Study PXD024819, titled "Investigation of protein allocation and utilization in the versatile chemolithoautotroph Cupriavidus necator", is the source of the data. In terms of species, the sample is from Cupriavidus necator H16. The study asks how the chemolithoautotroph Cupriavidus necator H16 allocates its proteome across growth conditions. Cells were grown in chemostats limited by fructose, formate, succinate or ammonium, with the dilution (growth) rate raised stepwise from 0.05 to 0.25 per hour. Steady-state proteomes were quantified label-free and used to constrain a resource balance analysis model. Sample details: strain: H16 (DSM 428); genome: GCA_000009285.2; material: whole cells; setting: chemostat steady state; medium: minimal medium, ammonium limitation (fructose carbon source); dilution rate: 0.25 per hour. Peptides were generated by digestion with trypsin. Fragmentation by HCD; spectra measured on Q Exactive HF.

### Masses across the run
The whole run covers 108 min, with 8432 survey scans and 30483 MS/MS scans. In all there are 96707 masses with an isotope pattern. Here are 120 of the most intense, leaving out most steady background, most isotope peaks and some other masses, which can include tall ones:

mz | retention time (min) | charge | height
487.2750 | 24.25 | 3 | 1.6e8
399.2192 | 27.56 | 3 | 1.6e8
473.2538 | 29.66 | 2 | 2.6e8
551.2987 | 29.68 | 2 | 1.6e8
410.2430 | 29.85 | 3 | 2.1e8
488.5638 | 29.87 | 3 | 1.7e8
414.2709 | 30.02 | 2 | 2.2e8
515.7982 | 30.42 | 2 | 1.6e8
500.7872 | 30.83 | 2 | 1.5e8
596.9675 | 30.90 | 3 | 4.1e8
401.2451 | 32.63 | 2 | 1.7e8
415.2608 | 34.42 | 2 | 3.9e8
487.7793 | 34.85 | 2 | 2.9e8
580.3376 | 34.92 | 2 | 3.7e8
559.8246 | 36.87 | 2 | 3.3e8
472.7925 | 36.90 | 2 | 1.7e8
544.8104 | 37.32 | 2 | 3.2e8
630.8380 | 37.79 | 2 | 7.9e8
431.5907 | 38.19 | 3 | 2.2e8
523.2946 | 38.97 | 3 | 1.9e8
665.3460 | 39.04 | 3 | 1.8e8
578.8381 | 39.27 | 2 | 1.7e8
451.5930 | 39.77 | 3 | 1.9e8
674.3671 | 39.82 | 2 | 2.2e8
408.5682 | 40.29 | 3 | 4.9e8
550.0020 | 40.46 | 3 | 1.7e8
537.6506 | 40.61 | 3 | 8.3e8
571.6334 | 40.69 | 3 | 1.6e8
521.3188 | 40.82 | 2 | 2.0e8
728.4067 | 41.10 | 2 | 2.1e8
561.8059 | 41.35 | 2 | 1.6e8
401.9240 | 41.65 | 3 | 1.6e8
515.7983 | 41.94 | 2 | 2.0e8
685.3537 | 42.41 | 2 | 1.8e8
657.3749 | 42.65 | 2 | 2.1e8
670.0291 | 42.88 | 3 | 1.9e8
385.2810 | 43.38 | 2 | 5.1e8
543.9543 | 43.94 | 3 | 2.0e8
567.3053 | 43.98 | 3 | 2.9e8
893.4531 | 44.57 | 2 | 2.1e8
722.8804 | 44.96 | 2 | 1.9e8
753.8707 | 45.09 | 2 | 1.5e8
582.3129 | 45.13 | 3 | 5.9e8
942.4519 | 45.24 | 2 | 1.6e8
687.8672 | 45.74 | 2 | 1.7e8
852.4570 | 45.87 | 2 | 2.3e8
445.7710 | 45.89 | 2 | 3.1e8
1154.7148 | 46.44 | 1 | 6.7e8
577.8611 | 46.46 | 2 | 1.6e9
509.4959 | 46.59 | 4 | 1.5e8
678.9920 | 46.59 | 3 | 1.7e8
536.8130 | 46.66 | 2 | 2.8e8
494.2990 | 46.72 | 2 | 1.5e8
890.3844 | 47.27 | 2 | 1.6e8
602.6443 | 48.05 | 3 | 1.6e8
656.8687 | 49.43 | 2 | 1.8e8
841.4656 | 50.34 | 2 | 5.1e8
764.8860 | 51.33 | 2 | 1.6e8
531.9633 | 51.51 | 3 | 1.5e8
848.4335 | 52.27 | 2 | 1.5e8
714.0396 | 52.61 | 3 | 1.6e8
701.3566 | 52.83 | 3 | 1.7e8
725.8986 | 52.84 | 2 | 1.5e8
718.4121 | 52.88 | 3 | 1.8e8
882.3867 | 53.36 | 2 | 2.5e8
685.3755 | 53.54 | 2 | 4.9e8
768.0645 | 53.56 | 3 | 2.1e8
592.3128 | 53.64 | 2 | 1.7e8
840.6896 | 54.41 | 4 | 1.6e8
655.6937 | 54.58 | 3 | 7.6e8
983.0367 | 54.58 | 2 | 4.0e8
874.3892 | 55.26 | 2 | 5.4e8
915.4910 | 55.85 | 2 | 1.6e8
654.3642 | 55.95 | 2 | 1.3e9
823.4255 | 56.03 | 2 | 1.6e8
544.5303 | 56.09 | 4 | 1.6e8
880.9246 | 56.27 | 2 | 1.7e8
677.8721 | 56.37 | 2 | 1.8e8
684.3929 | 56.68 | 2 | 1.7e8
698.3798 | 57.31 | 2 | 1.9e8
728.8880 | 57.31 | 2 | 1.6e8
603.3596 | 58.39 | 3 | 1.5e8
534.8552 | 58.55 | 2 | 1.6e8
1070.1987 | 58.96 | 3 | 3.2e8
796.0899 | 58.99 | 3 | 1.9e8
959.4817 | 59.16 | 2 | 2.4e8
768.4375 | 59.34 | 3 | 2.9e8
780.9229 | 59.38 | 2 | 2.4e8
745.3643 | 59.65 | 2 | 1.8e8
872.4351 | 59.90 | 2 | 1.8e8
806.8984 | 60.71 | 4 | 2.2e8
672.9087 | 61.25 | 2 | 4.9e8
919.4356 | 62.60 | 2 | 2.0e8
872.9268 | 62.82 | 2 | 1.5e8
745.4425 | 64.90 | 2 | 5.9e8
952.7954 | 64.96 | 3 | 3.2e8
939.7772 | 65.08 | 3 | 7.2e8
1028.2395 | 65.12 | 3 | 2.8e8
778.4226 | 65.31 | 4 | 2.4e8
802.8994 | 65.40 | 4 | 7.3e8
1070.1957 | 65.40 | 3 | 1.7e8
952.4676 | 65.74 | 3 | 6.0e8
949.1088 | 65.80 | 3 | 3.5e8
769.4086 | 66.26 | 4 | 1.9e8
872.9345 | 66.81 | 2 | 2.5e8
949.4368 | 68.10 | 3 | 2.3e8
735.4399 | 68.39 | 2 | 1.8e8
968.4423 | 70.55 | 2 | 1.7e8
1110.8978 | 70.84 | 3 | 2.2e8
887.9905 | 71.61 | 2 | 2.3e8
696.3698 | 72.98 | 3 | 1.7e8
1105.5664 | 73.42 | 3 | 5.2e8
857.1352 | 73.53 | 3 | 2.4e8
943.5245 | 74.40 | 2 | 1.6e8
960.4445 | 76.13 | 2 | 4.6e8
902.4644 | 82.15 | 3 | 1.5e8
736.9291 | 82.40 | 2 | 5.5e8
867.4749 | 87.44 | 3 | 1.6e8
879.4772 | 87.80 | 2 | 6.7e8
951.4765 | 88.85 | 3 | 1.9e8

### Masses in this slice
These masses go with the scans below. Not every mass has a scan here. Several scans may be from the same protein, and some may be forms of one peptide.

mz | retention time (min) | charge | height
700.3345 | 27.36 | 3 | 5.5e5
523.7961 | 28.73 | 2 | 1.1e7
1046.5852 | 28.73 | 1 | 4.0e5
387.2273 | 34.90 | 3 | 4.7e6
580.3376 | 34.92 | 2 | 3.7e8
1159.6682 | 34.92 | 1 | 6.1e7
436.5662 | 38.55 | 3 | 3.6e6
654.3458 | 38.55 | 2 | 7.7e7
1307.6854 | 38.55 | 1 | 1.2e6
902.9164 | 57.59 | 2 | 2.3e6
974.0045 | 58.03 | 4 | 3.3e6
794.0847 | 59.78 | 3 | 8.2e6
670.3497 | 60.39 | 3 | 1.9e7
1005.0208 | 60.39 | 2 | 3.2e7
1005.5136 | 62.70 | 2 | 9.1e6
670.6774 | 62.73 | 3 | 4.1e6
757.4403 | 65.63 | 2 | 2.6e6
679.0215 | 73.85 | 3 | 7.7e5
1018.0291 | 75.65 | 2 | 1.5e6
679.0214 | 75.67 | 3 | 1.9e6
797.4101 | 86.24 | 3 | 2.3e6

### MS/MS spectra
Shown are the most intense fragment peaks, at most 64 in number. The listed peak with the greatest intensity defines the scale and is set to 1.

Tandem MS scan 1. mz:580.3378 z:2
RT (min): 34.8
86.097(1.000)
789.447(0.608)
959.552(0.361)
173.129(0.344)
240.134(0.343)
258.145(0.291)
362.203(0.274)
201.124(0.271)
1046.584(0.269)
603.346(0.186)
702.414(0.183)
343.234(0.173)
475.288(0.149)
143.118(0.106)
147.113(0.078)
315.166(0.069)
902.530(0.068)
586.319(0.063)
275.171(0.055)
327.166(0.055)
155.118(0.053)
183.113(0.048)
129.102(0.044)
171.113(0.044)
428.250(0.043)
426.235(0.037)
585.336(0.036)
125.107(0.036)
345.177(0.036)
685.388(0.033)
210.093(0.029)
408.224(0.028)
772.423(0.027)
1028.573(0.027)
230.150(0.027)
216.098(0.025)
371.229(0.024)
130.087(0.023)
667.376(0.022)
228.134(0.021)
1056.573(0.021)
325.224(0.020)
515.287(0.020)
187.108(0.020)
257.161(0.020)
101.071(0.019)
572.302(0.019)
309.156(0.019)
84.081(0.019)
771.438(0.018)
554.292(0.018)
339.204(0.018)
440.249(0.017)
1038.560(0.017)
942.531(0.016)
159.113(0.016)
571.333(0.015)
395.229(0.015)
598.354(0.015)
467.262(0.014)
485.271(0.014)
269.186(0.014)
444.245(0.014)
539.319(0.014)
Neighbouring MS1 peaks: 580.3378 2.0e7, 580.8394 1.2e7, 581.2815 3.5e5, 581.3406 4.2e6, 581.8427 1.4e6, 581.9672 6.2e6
Matched peaks:
* 84.081 = imm. K-NH3
* 86.097 = imm. L/I
* 101.071 = imm. Q
* 129.102 = y1-H2O
* 130.087 = y1-NH3
* 143.118 = int(GL-CO)
* 147.113 = y1
* 159.113 = int(SV-CO)
* 171.113 = int(GL)
* 173.129 = a2
* 183.113 = b2-H2O
* 187.108 = int(SV)
* 201.124 = b2
* 216.098 = int(SQ)
* 228.134 = int(VQ)
* 230.150 = a3
* 240.134 = b3-H2O
* 257.161 = y2-H2O
* 258.145 = b3
* 275.171 = y2
* 315.166 = int(SVQ)
* 343.234 = a4
* 345.177 = y3-NH3
* 362.203 = y3
* 371.229 = b4
* 395.229 = y7 2+
* 428.250 = int(LSVQ)
* 440.249 = b5-H2O
* 475.288 = y4
* 515.287 = y10-NH3 2+
* 539.319 = b6-H2O
* 571.333 = precursor-H2O 2+
* 585.336 = y5-H2O
* 586.319 = y5-NH3
* 603.346 = y5
* 667.376 = b7-H2O
* 685.388 = b7
* 702.414 = y6
* 771.438 = y7-H2O
* 772.423 = y7-NH3
* 789.447 = y7
* 902.530 = y8
* 942.531 = y9-NH3
* 959.552 = y9
* 1028.573 = y10-H2O
* 1046.584 = y10
Candidates, best first: {"LSGLSVQISQK": "99%"}
Source protein: Large ribosomal subunit protein bL9 (rplI, Q0K9E8)

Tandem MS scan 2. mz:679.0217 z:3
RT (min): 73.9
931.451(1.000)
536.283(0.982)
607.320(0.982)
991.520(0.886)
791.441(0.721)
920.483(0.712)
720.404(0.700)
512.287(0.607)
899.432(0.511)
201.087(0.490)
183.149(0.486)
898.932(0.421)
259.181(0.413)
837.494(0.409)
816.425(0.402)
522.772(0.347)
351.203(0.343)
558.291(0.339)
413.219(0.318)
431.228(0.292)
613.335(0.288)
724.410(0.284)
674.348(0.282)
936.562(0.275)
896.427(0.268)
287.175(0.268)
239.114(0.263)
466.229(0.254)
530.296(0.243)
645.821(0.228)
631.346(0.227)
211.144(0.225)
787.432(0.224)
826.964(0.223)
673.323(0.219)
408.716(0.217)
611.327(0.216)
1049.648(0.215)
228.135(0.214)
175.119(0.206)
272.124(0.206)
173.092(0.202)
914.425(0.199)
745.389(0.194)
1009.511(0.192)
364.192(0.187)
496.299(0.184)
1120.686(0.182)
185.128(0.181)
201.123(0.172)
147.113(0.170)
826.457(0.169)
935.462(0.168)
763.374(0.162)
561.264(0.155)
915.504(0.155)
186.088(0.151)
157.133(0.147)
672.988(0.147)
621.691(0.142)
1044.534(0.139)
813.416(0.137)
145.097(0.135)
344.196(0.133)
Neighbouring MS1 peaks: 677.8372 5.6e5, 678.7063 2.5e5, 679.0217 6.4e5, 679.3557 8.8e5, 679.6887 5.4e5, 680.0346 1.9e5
Matched peaks:
* 147.113 = y1
* 157.133 = int(IA-CO)
* 173.092 = int(AE-CO)
* 185.128 = int(IA)
* 186.088 = int(NA)
* 201.087 = int(AE)
* 201.123 = int(VT)
* 259.181 = a2
* 272.124 = int(AEA)
* 287.175 = b2
* 344.196 = b3
* 351.203 = y3
* 413.219 = b4-H2O
* 431.228 = b4
* 512.287 = b5-H2O
* 530.296 = b5
* 536.283 = y5
* 607.320 = y6
* 613.335 = b6-H2O
* 631.346 = b6
* 720.404 = y7
* 745.389 = b7
* 791.441 = y8
* 816.425 = b8
* 914.425 = b9-NH3
* 920.483 = y9
* 931.451 = b9
* 991.520 = y10
* 1044.534 = b10
Candidates, best first: {"[Delta:H(2)C(2)]-LFGSVTNADIAEALAGQGFK": "50%"}
Source protein: Large ribosomal subunit protein bL9 (rplI, Q0K9E8), if the peptide is right

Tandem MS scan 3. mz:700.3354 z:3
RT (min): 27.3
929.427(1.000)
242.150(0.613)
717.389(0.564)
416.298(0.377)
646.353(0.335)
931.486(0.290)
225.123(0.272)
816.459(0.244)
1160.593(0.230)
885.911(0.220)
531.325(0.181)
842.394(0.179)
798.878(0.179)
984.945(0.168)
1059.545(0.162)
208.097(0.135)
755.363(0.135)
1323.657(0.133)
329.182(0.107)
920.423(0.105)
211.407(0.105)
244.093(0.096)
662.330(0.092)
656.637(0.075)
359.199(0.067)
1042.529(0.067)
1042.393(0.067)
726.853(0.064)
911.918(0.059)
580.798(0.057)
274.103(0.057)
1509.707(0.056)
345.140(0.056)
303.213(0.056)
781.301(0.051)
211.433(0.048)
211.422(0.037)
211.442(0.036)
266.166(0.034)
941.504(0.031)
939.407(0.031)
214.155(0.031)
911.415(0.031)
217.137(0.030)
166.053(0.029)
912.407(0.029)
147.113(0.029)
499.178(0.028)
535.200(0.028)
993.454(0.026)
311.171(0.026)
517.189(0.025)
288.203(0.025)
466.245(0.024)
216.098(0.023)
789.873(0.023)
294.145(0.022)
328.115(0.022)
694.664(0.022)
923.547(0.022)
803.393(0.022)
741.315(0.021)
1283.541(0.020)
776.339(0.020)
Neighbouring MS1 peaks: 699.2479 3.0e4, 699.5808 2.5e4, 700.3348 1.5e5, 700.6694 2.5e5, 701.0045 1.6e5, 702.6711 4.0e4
Matched peaks: nothing assigned
Candidates, best first: no reliable match

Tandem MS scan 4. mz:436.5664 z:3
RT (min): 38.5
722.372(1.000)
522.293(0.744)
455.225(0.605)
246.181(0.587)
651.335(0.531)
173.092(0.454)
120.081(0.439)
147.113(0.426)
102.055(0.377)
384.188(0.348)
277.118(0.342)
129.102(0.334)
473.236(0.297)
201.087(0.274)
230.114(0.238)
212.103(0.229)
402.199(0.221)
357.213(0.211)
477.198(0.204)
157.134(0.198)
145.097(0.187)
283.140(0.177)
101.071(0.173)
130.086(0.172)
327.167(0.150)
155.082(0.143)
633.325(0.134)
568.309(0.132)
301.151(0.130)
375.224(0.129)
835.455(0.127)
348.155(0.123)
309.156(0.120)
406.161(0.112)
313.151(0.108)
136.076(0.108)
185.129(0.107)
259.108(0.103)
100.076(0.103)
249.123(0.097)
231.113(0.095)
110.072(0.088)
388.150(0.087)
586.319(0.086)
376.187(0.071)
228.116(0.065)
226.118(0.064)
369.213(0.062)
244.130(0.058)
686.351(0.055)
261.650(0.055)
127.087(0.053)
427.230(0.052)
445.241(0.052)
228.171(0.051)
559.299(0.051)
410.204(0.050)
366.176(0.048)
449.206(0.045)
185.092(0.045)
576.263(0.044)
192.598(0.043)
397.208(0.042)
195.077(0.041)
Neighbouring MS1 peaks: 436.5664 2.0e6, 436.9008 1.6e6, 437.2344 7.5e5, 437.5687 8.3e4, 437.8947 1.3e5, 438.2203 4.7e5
Matched peaks:
* 101.071 = imm. Q
* 102.055 = imm. E
* 120.081 = imm. F
* 129.102 = y1-H2O
* 130.086 = y1-NH3
* 145.097 = a2
* 147.113 = y1
* 155.082 = b2-H2O
* 157.134 = int(AI-CO)
* 173.092 = b2
* 185.129 = int(AI)
* 201.087 = int(AE)
* 212.103 = int(TQ-H2O)
* 228.171 = y2-H2O
* 230.114 = int(TQ)
* 246.181 = y2
* 249.123 = int(EF-CO)
* 259.108 = int(EF-H2O)
* 261.650 = y4 2+
* 277.118 = int(EF)
* 283.140 = b3-H2O
* 301.151 = b3
* 348.155 = int(AEF)
* 357.213 = y3-H2O
* 375.224 = y3
* 376.187 = int(FEV)
* 384.188 = b4-H2O
* 388.150 = int(EFE-H2O)
* 402.199 = b4
* 406.161 = int(EFE)
* 445.241 = y8-NH3 2+
* 455.225 = b5-H2O
* 473.236 = b5
* 477.198 = int(AEFE)
* 522.293 = y4
* 559.299 = y10-H2O 2+
* 568.309 = y10 2+
* 586.319 = b6
* 633.325 = y5-H2O
* 651.335 = y5
* 722.372 = y6
* 835.455 = y7
Candidates, best first: {"ATQTAIAEFEVK": "99%"}
Source protein: Large ribosomal subunit protein bL9 (rplI, Q0K9E8)

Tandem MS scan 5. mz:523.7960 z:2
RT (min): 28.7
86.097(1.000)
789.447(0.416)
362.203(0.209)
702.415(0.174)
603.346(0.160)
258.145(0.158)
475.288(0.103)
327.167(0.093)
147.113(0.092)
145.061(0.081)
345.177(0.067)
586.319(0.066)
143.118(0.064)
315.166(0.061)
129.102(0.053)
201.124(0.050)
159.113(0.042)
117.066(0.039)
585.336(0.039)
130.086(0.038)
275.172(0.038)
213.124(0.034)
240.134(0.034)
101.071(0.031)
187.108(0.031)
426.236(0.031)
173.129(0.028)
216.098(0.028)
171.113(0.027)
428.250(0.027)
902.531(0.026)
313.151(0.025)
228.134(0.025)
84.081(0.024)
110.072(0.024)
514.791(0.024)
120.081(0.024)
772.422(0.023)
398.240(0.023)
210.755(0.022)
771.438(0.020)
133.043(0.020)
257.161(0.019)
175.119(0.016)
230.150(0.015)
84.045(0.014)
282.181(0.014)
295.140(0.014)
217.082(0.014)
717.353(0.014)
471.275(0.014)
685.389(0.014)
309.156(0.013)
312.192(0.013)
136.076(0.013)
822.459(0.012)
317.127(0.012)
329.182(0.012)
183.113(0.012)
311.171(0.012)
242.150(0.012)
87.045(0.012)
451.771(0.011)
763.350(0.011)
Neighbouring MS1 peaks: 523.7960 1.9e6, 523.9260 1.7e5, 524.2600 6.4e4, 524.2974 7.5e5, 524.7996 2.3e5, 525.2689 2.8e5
Compared with scan 1, the neutral mass is about 113.08 Da lighter. Recurring here: that scan's y1, y2, y3, y4, y5, y6, y7 and y8. Shifted by that mass: that scan's b3 to 145.061 (b2 here), b4 to 258.145 (b3 here).
Matched peaks:
* 84.045 = imm. Q-NH3
* 84.081 = imm. K-NH3
* 86.097 = imm. L/I
* 101.071 = imm. Q
* 117.066 = a2
* 129.102 = y1-H2O
* 130.086 = y1-NH3
* 143.118 = int(GL-CO)
* 145.061 = b2
* 147.113 = y1
* 159.113 = int(SV-CO)
* 171.113 = int(GL)
* 173.129 = int(LS-CO)
* 183.113 = int(LS-H2O)
* 187.108 = int(SV)
* 201.124 = int(LS)
* 216.098 = int(SQ)
* 228.134 = int(VQ)
* 230.150 = a3
* 240.134 = b3-H2O
* 242.150 = int(QI)
* 257.161 = y2-H2O
* 258.145 = b3
* 275.172 = y2
* 311.171 = int(QIS-H2O)
* 315.166 = int(SVQ)
* 327.167 = b4-H2O
* 329.182 = int(QIS)
* 345.177 = b4
* 362.203 = y3
* 426.236 = b5-H2O
* 428.250 = int(LSVQ)
* 451.771 = y8 2+
* 471.275 = y9-H2O 2+
* 475.288 = y4
* 514.791 = precursor-H2O 2+
* 585.336 = y5-H2O
* 586.319 = y5-NH3
* 603.346 = y5
* 685.389 = b7
* 702.415 = y6
* 771.438 = y7-H2O
* 772.422 = b8
* 789.447 = y7
* 902.531 = y8
Candidates, best first: {"SGLSVQISQK": "99%"}
Source protein: Large ribosomal subunit protein bL9 (rplI, Q0K9E8)

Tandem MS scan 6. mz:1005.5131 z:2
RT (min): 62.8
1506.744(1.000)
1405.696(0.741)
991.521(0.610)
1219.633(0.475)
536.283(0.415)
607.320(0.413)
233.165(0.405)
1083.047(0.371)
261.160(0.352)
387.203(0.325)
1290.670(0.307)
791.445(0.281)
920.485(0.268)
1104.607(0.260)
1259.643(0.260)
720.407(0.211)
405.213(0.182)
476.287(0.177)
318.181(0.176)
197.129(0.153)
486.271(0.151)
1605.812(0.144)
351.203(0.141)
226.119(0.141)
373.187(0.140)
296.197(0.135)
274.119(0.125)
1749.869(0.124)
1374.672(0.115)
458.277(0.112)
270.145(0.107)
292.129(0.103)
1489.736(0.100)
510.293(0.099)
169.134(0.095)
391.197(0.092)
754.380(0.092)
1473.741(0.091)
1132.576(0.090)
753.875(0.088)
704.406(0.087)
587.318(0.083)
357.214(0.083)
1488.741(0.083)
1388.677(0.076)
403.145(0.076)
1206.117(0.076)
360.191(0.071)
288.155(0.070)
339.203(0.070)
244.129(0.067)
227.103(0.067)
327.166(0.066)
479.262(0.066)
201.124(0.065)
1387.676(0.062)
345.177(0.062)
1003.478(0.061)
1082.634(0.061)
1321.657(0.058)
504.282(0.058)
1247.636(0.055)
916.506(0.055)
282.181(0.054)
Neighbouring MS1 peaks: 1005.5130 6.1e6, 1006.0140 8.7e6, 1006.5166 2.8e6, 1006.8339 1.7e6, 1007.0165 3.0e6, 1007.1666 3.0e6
Matched peaks:
* 201.124 = int(VT)
* 226.119 = int(GSV-H2O)
* 233.165 = a2
* 244.129 = int(GSV)
* 261.160 = b2
* 270.145 = int(SVT-H2O)
* 274.119 = int(FGS-H2O)
* 288.155 = int(SVT)
* 292.129 = int(FGS)
* 318.181 = b3
* 345.177 = int(GSVT)
* 351.203 = y3
* 387.203 = b4-H2O
* 391.197 = int(FGSV)
* 403.145 = int(TN[Deamidated]AD)
* 405.213 = b4
* 476.287 = a5
* 479.262 = y4
* 486.271 = b5-H2O
* 504.282 = b5
* 536.283 = y5
* 587.318 = b6-H2O
* 607.320 = y6
* 720.407 = y7
* 753.875 = y15 2+
* 754.380 = y15 2+ iso1
* 791.445 = y8
* 920.485 = y9
* 991.521 = y10
* 1104.607 = y11
* 1219.633 = y12
* 1290.670 = y13
* 1387.676 = y14-H2O
* 1388.677 = y14-NH3
* 1405.696 = y14
* 1488.741 = y15-H2O
* 1489.736 = y15-H2O iso1
* 1506.744 = y15
* 1605.812 = y16
* 1749.869 = y18
Candidates, best first: {"LFGSVTN[Deamidated]ADIAEALAGQGFK": "99%"}
Source protein: Large ribosomal subunit protein bL9 (rplI, Q0K9E8)

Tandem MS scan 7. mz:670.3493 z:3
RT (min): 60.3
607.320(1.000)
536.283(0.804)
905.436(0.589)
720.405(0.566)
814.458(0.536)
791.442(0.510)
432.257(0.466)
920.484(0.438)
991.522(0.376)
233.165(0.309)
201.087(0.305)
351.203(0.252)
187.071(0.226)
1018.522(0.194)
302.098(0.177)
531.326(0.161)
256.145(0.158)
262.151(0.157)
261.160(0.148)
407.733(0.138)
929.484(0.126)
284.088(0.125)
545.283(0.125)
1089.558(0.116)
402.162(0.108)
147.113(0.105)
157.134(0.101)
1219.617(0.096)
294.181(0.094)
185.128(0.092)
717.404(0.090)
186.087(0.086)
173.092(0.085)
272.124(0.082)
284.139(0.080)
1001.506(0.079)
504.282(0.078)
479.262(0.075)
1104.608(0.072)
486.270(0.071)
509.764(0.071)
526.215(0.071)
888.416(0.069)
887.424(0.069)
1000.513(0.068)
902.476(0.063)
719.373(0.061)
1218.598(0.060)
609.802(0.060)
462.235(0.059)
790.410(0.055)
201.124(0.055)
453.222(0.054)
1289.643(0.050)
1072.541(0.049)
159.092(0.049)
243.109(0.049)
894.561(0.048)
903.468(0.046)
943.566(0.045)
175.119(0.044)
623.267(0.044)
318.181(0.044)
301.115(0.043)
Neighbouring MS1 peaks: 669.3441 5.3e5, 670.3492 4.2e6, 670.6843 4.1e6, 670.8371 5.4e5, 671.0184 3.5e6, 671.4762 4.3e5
Against scan 6, the neutral mass is about 0.99 Da lighter. Shared peaks include scan 6's y4, y5, y6, y7, y8, y9, y10 and y11.
Matched peaks:
* 147.113 = y1
* 157.134 = int(IA-CO)
* 173.092 = int(AE-CO)
* 185.128 = int(IA)
* 186.087 = int(NA)
* 187.071 = int(AD)
* 201.087 = int(AE)
* 201.124 = int(VT)
* 233.165 = a2
* 243.109 = int(GQG)
* 261.160 = b2
* 272.124 = int(AEA)
* 294.181 = y2
* 301.115 = int(NAD)
* 318.181 = b3
* 351.203 = y3
* 402.162 = int(TNAD)
* 462.235 = y4-NH3
* 479.262 = y4
* 486.270 = b5-H2O
* 504.282 = b5
* 536.283 = y5
* 607.320 = y6
* 719.373 = b7
* 720.405 = y7
* 790.410 = b8
* 791.442 = y8
* 887.424 = b9-H2O
* 888.416 = b9-NH3
* 902.476 = y9-H2O
* 905.436 = b9
* 920.484 = y9
* 991.522 = y10
* 1000.513 = b10-H2O
* 1018.522 = b10
* 1072.541 = b11-NH3
* 1089.558 = b11
* 1104.608 = y11
* 1218.598 = b12
* 1289.643 = b13
Candidates, best first: {"LFGSVTNADIAEALAGQGFK": "99%"}
Source protein: Large ribosomal subunit protein bL9 (rplI, Q0K9E8)

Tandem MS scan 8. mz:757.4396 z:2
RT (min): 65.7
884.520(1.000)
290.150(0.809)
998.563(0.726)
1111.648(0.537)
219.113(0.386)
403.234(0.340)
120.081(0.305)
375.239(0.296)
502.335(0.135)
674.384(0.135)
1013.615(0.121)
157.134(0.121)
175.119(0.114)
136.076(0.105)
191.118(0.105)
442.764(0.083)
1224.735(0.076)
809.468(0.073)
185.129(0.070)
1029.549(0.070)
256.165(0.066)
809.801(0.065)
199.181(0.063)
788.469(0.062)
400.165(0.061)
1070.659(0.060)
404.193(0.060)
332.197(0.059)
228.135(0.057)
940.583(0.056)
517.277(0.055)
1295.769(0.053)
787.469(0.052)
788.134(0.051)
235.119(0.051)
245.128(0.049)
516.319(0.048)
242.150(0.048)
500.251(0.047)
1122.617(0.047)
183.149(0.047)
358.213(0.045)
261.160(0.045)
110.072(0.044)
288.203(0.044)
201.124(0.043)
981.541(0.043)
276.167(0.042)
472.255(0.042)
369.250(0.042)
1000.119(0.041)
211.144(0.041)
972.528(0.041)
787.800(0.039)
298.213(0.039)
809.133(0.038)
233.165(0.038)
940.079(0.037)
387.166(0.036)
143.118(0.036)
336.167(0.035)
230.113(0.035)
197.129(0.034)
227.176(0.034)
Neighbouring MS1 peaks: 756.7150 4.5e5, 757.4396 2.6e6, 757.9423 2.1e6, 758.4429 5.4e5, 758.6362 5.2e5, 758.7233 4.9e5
Matched peaks:
* 120.081 = imm. F
* 157.134 = int(AI-CO)
* 175.119 = y1
* 183.149 = int(PI-CO)
* 185.129 = int(AI)
* 191.118 = a2
* 199.181 = int(II-CO)
* 211.144 = int(PI)
* 219.113 = b2
* 227.176 = int(II)
* 228.135 = int(IN)
* 256.165 = int(AAI)
* 276.167 = y2
* 290.150 = b3
* 298.213 = int(AII)
* 369.250 = int(AAII)
* 375.239 = a4
* 403.234 = b4
* 442.764 = y8 2+
* 502.335 = y4
* 516.319 = b5
* 674.384 = y6
* 787.469 = y7
* 884.520 = y8
* 981.541 = y9-NH3
* 998.563 = y9
* 1111.648 = y10
* 1224.735 = y11
* 1295.769 = y12
Candidates, best first: {"FAAIINPIGDLLTR": "99%"}
Source protein: DGQHR domain-containing protein (H16_A3233, Q0K6R3)

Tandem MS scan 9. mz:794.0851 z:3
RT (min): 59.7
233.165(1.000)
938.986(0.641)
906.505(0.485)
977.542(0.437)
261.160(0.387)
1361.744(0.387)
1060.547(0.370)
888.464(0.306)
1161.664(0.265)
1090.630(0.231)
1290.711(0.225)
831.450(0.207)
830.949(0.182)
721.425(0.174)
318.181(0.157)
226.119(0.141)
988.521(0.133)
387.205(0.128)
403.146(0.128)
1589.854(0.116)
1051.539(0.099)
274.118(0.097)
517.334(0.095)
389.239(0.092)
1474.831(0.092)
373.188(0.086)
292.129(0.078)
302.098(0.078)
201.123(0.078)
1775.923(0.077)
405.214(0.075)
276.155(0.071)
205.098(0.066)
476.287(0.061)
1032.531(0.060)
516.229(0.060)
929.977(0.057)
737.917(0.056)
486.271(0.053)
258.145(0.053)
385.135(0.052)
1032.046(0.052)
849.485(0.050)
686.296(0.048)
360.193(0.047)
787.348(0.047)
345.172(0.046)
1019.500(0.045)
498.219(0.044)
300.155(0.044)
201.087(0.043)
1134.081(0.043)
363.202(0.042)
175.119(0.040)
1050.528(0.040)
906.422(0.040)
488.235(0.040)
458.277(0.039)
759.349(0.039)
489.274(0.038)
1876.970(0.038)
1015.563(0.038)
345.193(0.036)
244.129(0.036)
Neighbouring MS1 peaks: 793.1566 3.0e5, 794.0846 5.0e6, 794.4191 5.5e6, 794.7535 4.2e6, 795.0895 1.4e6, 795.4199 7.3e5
Against scan 6, this peptide measures about 370.22 Da heavier. The peaks in common include scan 6's b2, b3 and b4. Shifted by that mass: that scan's y3 to 721.425 (y6 here), y4 to 849.485 (y7 here), y5 to 906.505 (y8 here), y6 to 977.542 (y9 here), y7 to 1090.630 (y10 here).
Matched peaks:
* 201.087 = int(AE)
* 201.123 = int(VT)
* 205.098 = int(FG)
* 226.119 = int(GSV-H2O)
* 233.165 = a2
* 244.129 = int(GSV)
* 258.145 = y2-H2O
* 261.160 = b2
* 274.118 = int(FGS-H2O)
* 276.155 = y2
* 292.129 = int(FGS)
* 300.155 = int(ADI)
* 302.098 = int(N[Deamidated]AD)
* 318.181 = b3
* 387.205 = b4-H2O
* 389.239 = y3
* 403.146 = int(TN[Deamidated]AD)
* 405.214 = b4
* 486.271 = b5-H2O
* 489.274 = y9 2+
* 517.334 = y4
* 721.425 = y6
* 737.917 = y14 2+
* 830.949 = y16 2+
* 831.450 = y16 2+ iso1
* 849.485 = y7
* 888.464 = y17 2+
* 906.422 = b9
* 906.505 = y8
* 929.977 = y18-H2O 2+
* 938.986 = y18 2+
* 977.542 = y9
* 988.521 = y19 2+
* 1019.500 = b10
* 1032.046 = y20 2+
* 1051.539 = y21-H2O 2+
* 1060.547 = y21 2+
* 1090.630 = y10
* 1134.081 = y22 2+
* 1161.664 = y11
* 1290.711 = y12
* 1361.744 = y13
* 1474.831 = y14
* 1589.854 = y15
* 1775.923 = y17
* 1876.970 = y18
Candidates, best first: {"LFGSVTN[Deamidated]ADIAEALAGQGFKLEK": "98%"}
Source protein: Large ribosomal subunit protein bL9 (rplI, Q0K9E8)

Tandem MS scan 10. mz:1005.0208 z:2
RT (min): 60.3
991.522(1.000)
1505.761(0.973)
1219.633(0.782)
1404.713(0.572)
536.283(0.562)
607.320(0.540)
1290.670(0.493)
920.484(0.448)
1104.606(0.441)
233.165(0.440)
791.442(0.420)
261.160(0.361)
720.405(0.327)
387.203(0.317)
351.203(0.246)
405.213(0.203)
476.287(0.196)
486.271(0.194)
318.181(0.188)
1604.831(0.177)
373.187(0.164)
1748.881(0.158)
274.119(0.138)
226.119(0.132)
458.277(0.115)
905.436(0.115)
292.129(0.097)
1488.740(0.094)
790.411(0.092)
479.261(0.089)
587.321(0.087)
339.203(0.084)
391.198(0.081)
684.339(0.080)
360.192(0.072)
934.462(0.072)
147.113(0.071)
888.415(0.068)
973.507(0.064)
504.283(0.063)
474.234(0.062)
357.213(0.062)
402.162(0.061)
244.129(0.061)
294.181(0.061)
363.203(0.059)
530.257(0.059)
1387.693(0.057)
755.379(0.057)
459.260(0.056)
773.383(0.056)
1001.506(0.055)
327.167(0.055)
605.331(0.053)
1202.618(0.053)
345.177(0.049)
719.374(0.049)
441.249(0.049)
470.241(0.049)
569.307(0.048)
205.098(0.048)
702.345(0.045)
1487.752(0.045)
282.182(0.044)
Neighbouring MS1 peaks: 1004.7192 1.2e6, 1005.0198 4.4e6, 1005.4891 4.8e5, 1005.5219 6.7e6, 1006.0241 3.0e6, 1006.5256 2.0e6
Same neutral mass as scan 7, in a different charge state and at about the same time. Shared peaks include that scan's y4, y5, y6, y7, y8, y9, y10 and y11.
Matched peaks:
* 147.113 = y1
* 205.098 = int(FG)
* 226.119 = int(GSV-H2O)
* 233.165 = a2
* 244.129 = int(GSV)
* 261.160 = b2
* 274.119 = int(FGS-H2O)
* 292.129 = int(FGS)
* 294.181 = y2
* 318.181 = b3
* 345.177 = int(GSVT)
* 351.203 = y3
* 387.203 = b4-H2O
* 391.198 = int(FGSV)
* 402.162 = int(TNAD)
* 405.213 = b4
* 476.287 = a5
* 479.261 = y4
* 486.271 = b5-H2O
* 504.283 = b5
* 536.283 = y5
* 587.321 = b6-H2O
* 605.331 = b6
* 607.320 = y6
* 702.345 = b7-NH3
* 719.374 = b7
* 720.405 = y7
* 773.383 = b8-NH3
* 790.411 = b8
* 791.442 = y8
* 888.415 = b9-NH3
* 905.436 = b9
* 920.484 = y9
* 973.507 = y10-H2O
* 991.522 = y10
* 1104.606 = y11
* 1219.633 = y12
* 1290.670 = y13
* 1387.693 = y14-NH3
* 1404.713 = y14
* 1487.752 = y15-H2O
* 1488.740 = y15-NH3
* 1505.761 = y15
* 1604.831 = y16
* 1748.881 = y18
Candidates, best first: {"LFGSVTNADIAEALAGQGFK": "99%"}
Source protein: Large ribosomal subunit protein bL9 (rplI, Q0K9E8)

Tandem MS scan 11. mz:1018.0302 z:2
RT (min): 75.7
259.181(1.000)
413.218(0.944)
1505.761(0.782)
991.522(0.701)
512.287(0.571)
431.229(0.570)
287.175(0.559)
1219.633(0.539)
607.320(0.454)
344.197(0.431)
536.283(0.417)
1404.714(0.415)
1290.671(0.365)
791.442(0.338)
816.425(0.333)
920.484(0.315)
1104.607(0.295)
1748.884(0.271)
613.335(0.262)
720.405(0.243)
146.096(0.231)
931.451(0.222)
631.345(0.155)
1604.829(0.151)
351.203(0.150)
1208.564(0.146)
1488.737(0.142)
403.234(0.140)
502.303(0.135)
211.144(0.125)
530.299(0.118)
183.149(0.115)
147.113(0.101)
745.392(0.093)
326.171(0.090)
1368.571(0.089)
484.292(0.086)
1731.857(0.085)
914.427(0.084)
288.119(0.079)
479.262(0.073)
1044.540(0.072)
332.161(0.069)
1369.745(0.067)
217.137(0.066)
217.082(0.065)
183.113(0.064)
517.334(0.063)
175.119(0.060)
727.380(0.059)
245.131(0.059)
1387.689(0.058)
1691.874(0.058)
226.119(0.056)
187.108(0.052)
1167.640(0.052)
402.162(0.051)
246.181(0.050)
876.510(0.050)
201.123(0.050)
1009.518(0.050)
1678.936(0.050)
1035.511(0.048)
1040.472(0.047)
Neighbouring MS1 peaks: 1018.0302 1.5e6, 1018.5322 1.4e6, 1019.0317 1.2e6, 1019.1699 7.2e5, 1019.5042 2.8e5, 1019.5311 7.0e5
Against scan 10, this peptide measures about 26.02 Da heavier. Recurring here: that scan's y10, y11, y12, y13, y14, y15, y16 and y18. Moved by the same mass: scan 10's b2 to 287.175, b3 to 344.197, b4 to 431.229, b5 to 530.299, b6 to 631.345.
Matched peaks:
* 147.113 = y1
* 183.113 = int(VT-H2O)
* 187.108 = int(SV)
* 201.123 = int(VT)
* 259.181 = a2
* 287.175 = b2
* 344.197 = b3
* 351.203 = y3
* 402.162 = int(TNAD)
* 403.234 = a4
* 413.218 = b4-H2O
* 431.229 = b4
* 479.262 = y4
* 502.303 = a5
* 512.287 = b5-H2O
* 530.299 = b5
* 536.283 = y5
* 607.320 = y6
* 613.335 = b6-H2O
* 631.345 = b6
* 720.405 = y7
* 727.380 = b7-H2O
* 745.392 = b7
* 791.442 = y8
* 816.425 = b8
* 914.427 = b9-NH3
* 920.484 = y9
* 931.451 = b9
* 991.522 = y10
* 1009.518 = precursor-NH3 2+
* 1044.540 = b10
* 1104.607 = y11
* 1219.633 = y12
* 1290.671 = y13
* 1387.689 = y14-NH3
* 1404.714 = y14
* 1488.737 = y15-NH3
* 1505.761 = y15
* 1604.829 = y16
* 1691.874 = y17
* 1731.857 = y18-NH3
* 1748.884 = y18
Candidates, best first: {"[Delta:H(2)C(2)]-LFGSVTNADIAEALAGQGFK": "75%"}
Source protein: Large ribosomal subunit protein bL9 (rplI, Q0K9E8), if the peptide is right

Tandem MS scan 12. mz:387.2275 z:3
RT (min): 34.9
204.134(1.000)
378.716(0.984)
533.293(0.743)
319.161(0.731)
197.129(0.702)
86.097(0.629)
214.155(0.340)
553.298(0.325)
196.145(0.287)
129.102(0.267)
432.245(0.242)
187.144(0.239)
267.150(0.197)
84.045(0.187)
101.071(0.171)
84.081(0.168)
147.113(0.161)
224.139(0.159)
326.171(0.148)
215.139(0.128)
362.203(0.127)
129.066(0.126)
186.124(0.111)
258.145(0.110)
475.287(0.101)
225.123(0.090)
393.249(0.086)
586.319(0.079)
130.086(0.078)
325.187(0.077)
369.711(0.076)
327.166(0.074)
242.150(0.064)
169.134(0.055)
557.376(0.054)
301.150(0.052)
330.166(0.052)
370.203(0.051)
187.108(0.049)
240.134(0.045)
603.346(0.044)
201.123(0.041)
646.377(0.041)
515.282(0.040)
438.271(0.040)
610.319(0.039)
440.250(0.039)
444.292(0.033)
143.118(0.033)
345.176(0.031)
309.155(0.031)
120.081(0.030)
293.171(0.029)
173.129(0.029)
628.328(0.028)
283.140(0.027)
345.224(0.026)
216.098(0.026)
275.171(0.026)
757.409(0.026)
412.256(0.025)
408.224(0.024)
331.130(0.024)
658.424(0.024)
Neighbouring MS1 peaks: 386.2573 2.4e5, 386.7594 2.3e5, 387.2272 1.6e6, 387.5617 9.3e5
The same neutral mass as scan 1, at another charge and at about the same time. Recurring here: that scan's b2, b3, y1, y2, y3, y4 and y5.
Matched peaks:
* 84.045 = imm. Q-NH3
* 84.081 = imm. K-NH3
* 86.097 = imm. L/I
* 101.071 = imm. Q
* 129.102 = y1-H2O
* 130.086 = y1-NH3
* 147.113 = y1
* 173.129 = a2
* 201.123 = b2
* 240.134 = b3-H2O
* 258.145 = b3
* 275.171 = y2
* 293.171 = y5-H2O 2+
* 345.176 = y3-NH3
* 362.203 = y3
* 440.250 = b5-H2O
* 475.287 = y4
* 515.282 = y10-NH3 2+
* 586.319 = y5-NH3
* 603.346 = y5
Candidates, best first: {"LSGLSVQISQK": "99%"}
Source protein: Large ribosomal subunit protein bL9 (rplI, Q0K9E8)

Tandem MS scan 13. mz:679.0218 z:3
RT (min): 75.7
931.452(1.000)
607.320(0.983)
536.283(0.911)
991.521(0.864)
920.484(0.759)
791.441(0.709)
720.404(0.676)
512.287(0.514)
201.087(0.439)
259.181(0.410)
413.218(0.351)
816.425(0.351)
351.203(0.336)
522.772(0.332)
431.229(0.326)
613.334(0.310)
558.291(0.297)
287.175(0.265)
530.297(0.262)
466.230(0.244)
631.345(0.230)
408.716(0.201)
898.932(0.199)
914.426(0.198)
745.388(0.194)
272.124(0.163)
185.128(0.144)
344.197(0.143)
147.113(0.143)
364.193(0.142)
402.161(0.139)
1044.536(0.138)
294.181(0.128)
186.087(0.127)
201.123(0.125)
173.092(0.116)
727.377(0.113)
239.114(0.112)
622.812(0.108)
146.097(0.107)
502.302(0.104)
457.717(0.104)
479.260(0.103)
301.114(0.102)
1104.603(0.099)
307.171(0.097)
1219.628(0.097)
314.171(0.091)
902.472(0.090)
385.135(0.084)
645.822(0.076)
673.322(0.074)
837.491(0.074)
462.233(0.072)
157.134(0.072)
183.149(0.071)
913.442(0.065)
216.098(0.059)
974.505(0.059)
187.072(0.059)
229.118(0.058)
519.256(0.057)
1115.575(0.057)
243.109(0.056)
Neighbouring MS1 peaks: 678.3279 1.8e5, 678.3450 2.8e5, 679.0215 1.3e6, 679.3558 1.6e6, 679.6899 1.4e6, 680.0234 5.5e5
Relative to scan 10, this peptide measures about 26.02 Da heavier. The peaks in common include that scan's y5, y6, y7, y8, y9, y10, y11 and y12. Moved by the same mass: that scan's b2 to 287.175, b3 to 344.197, b4 to 431.229, b5 to 530.297, b6 to 631.345.
Matched peaks:
* 147.113 = y1
* 157.134 = int(IA-CO)
* 173.092 = int(AE-CO)
* 185.128 = int(IA)
* 186.087 = int(NA)
* 187.072 = int(AD)
* 201.087 = int(AE)
* 201.123 = int(VT)
* 216.098 = int(TN)
* 229.118 = int(DI)
* 243.109 = int(GQG)
* 259.181 = a2
* 272.124 = int(AEA)
* 287.175 = b2
* 294.181 = y2
* 301.114 = int(NAD)
* 314.171 = int(IAE)
* 344.197 = b3
* 351.203 = y3
* 402.161 = int(TNAD)
* 413.218 = b4-H2O
* 431.229 = b4
* 462.233 = y4-NH3
* 479.260 = y4
* 502.302 = a5
* 512.287 = b5-H2O
* 519.256 = y5-NH3
* 530.297 = b5
* 536.283 = y5
* 607.320 = y6
* 613.334 = b6-H2O
* 631.345 = b6
* 720.404 = y7
* 727.377 = b7-H2O
* 745.388 = b7
* 791.441 = y8
* 816.425 = b8
* 902.472 = y9-H2O
* 913.442 = b9-H2O
* 914.426 = b9-NH3
* 920.484 = y9
* 931.452 = b9
* 991.521 = y10
* 1044.536 = b10
* 1104.603 = y11
* 1115.575 = b11
* 1219.628 = y12
Candidates, best first: {"[Delta:H(2)C(2)]-LFGSVTNADIAEALAGQGFK": "65%"}
Source protein: Large ribosomal subunit protein bL9 (rplI, Q0K9E8), if the peptide is right

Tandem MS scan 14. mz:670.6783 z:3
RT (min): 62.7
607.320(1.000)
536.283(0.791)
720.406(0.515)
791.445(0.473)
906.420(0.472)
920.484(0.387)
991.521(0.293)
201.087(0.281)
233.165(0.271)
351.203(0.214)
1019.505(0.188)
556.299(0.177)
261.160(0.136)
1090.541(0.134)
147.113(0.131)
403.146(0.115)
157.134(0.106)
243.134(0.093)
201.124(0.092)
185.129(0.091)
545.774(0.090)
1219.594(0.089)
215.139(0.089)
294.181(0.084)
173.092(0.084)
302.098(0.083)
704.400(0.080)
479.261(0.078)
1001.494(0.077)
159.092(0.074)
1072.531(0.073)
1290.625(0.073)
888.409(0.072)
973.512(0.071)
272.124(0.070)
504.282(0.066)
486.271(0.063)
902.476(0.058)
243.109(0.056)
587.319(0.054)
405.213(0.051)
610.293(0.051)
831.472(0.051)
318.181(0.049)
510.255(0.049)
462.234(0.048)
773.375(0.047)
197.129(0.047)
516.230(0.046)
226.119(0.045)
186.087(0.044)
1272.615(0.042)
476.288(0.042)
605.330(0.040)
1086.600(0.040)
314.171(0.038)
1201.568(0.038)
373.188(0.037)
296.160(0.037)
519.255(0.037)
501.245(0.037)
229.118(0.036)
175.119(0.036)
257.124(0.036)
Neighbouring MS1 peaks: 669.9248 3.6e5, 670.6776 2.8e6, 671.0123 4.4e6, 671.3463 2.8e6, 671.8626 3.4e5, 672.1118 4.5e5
The same neutral mass as scan 6, at another charge and at about the same time. The peaks in common include scan 6's y3, y4, y5, y6, y7, y8, y9 and y10.
Matched peaks:
* 147.113 = y1
* 157.134 = int(IA-CO)
* 173.092 = int(AE-CO)
* 185.129 = int(IA)
* 186.087 = int(GQ)
* 201.087 = int(AE)
* 201.124 = int(VT)
* 229.118 = int(DI)
* 233.165 = a2
* 243.109 = int(GQG)
* 257.124 = int(AGQ)
* 261.160 = b2
* 272.124 = int(AEA)
* 294.181 = y2
* 296.160 = int(IAE-H2O)
* 302.098 = int(N[Deamidated]AD)
* 314.171 = int(IAE)
* 318.181 = b3
* 351.203 = y3
* 403.146 = int(TN[Deamidated]AD)
* 405.213 = b4
* 462.234 = y4-NH3
* 476.288 = a5
* 479.261 = y4
* 486.271 = b5-H2O
* 504.282 = b5
* 519.255 = y5-NH3
* 536.283 = y5
* 587.319 = b6-H2O
* 605.330 = b6
* 607.320 = y6
* 720.406 = y7
* 791.445 = y8
* 888.409 = b9-H2O
* 902.476 = y9-H2O
* 906.420 = b9
* 920.484 = y9
* 973.512 = y10-H2O
* 991.521 = y10
* 1001.494 = b10-H2O
* 1019.505 = b10
* 1072.531 = b11-H2O
* 1086.600 = y11-H2O
* 1090.541 = b11
* 1201.568 = b12-H2O
* 1219.594 = b12
* 1272.615 = b13-H2O
* 1290.625 = b13
Candidates, best first: {"LFGSVTN[Deamidated]ADIAEALAGQGFK": "95%"}
Source protein: Large ribosomal subunit protein bL9 (rplI, Q0K9E8)

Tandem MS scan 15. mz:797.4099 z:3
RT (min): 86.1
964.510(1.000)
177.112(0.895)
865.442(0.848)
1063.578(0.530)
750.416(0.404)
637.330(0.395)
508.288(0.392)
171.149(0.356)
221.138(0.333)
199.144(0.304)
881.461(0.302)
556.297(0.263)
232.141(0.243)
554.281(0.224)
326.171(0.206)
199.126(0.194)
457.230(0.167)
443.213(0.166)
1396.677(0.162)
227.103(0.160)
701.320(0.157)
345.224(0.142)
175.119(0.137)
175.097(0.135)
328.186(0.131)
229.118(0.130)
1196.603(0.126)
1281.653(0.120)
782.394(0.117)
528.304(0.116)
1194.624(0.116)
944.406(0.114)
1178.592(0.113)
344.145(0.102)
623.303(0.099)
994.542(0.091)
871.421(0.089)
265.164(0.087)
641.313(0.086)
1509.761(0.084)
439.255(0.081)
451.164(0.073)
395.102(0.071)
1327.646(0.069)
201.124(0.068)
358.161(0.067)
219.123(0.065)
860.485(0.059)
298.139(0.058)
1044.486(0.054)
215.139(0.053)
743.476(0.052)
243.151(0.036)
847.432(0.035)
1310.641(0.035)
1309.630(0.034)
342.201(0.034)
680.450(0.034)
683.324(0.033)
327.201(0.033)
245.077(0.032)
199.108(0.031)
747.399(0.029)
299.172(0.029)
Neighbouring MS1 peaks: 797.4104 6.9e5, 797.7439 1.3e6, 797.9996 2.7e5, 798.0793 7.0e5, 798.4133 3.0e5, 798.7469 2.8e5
Matched peaks:
* 171.149 = a2
* 175.119 = y1
* 199.108 = int(PE-CO)
* 199.144 = b2
* 201.124 = int(VE-CO)
* 227.103 = int(PE)
* 229.118 = int(VE)
* 232.141 = y2
* 245.077 = int(ED)
* 326.171 = int(DLP)
* 328.186 = b3
* 342.201 = int(EVL)
* 344.145 = int(VED)
* 345.224 = y3
* 358.161 = int(EDL)
* 439.255 = int(LPEV)
* 443.213 = b4
* 457.230 = int(VEDL)
* 508.288 = y4
* 528.304 = a5
* 554.281 = int(PEVLD)
* 556.297 = b5
* 637.330 = y5
* 641.313 = int(PEVLDS)
* 750.416 = y6
* 782.394 = b7
* 847.432 = y7-H2O
* 865.442 = y7
* 881.461 = b8
* 964.510 = y8
* 994.542 = b9
* 1063.578 = y9
* 1178.592 = b11-H2O
* 1194.624 = y10
* 1196.603 = b11
* 1281.653 = y11
* 1309.630 = b12-H2O
* 1310.641 = b12-H2O iso1
* 1327.646 = b12
* 1396.677 = y12
* 1509.761 = y13
Candidates, best first: {"VVEDLPEVLDSMVVDLEYLGR": "99%"}
Source protein: Acetoacetate--CoA ligase (H16_A2860, Q0K7T4)

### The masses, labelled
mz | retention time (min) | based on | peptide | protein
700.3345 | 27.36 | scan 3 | unknown | -
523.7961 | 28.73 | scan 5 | SGLSVQISQK | rplI
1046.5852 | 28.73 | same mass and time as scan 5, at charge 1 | SGLSVQISQK | rplI
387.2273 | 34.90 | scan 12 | LSGLSVQISQK | rplI
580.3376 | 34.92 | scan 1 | LSGLSVQISQK | rplI
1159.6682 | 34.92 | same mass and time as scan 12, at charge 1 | LSGLSVQISQK | rplI
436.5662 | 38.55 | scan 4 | ATQTAIAEFEVK | rplI
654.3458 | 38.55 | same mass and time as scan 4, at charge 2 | ATQTAIAEFEVK | rplI
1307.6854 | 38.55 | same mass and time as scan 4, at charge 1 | ATQTAIAEFEVK | rplI
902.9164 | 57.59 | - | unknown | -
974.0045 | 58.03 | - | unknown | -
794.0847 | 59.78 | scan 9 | LFGSVTN[Deamidated]ADIAEALAGQGFKLEK | rplI
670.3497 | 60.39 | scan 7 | LFGSVTNADIAEALAGQGFK | rplI
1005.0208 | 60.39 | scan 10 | LFGSVTNADIAEALAGQGFK | rplI
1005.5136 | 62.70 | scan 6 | LFGSVTN[Deamidated]ADIAEALAGQGFK | rplI
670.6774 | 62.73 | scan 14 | LFGSVTN[Deamidated]ADIAEALAGQGFK | rplI
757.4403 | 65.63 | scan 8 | FAAIINPIGDLLTR | DGQHR domain-containing protein (Q0K6R3)
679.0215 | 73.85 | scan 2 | [Delta:H(2)C(2)]-LFGSVTNADIAEALAGQGFK (uncertain) | rplI, if the peptide is right
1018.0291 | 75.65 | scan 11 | [Delta:H(2)C(2)]-LFGSVTNADIAEALAGQGFK (uncertain) | rplI, if the peptide is right
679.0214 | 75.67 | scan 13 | [Delta:H(2)C(2)]-LFGSVTNADIAEALAGQGFK (uncertain) | rplI, if the peptide is right
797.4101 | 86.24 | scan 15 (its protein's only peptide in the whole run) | VVEDLPEVLDSMVVDLEYLGR | Acetoacetate--CoA ligase (Q0K7T4) (rests on one peptide)

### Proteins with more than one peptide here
- Scans 1, 4, 5, 6, 7, 9, 10, 12 and 14: 5 peptides of Large ribosomal subunit protein bL9 (rplI, Q0K9E8). These scans cover residues 39-50, 72-82 and 89-111 of its 150 residues. Scans 2, 11 and 13 may belong here too.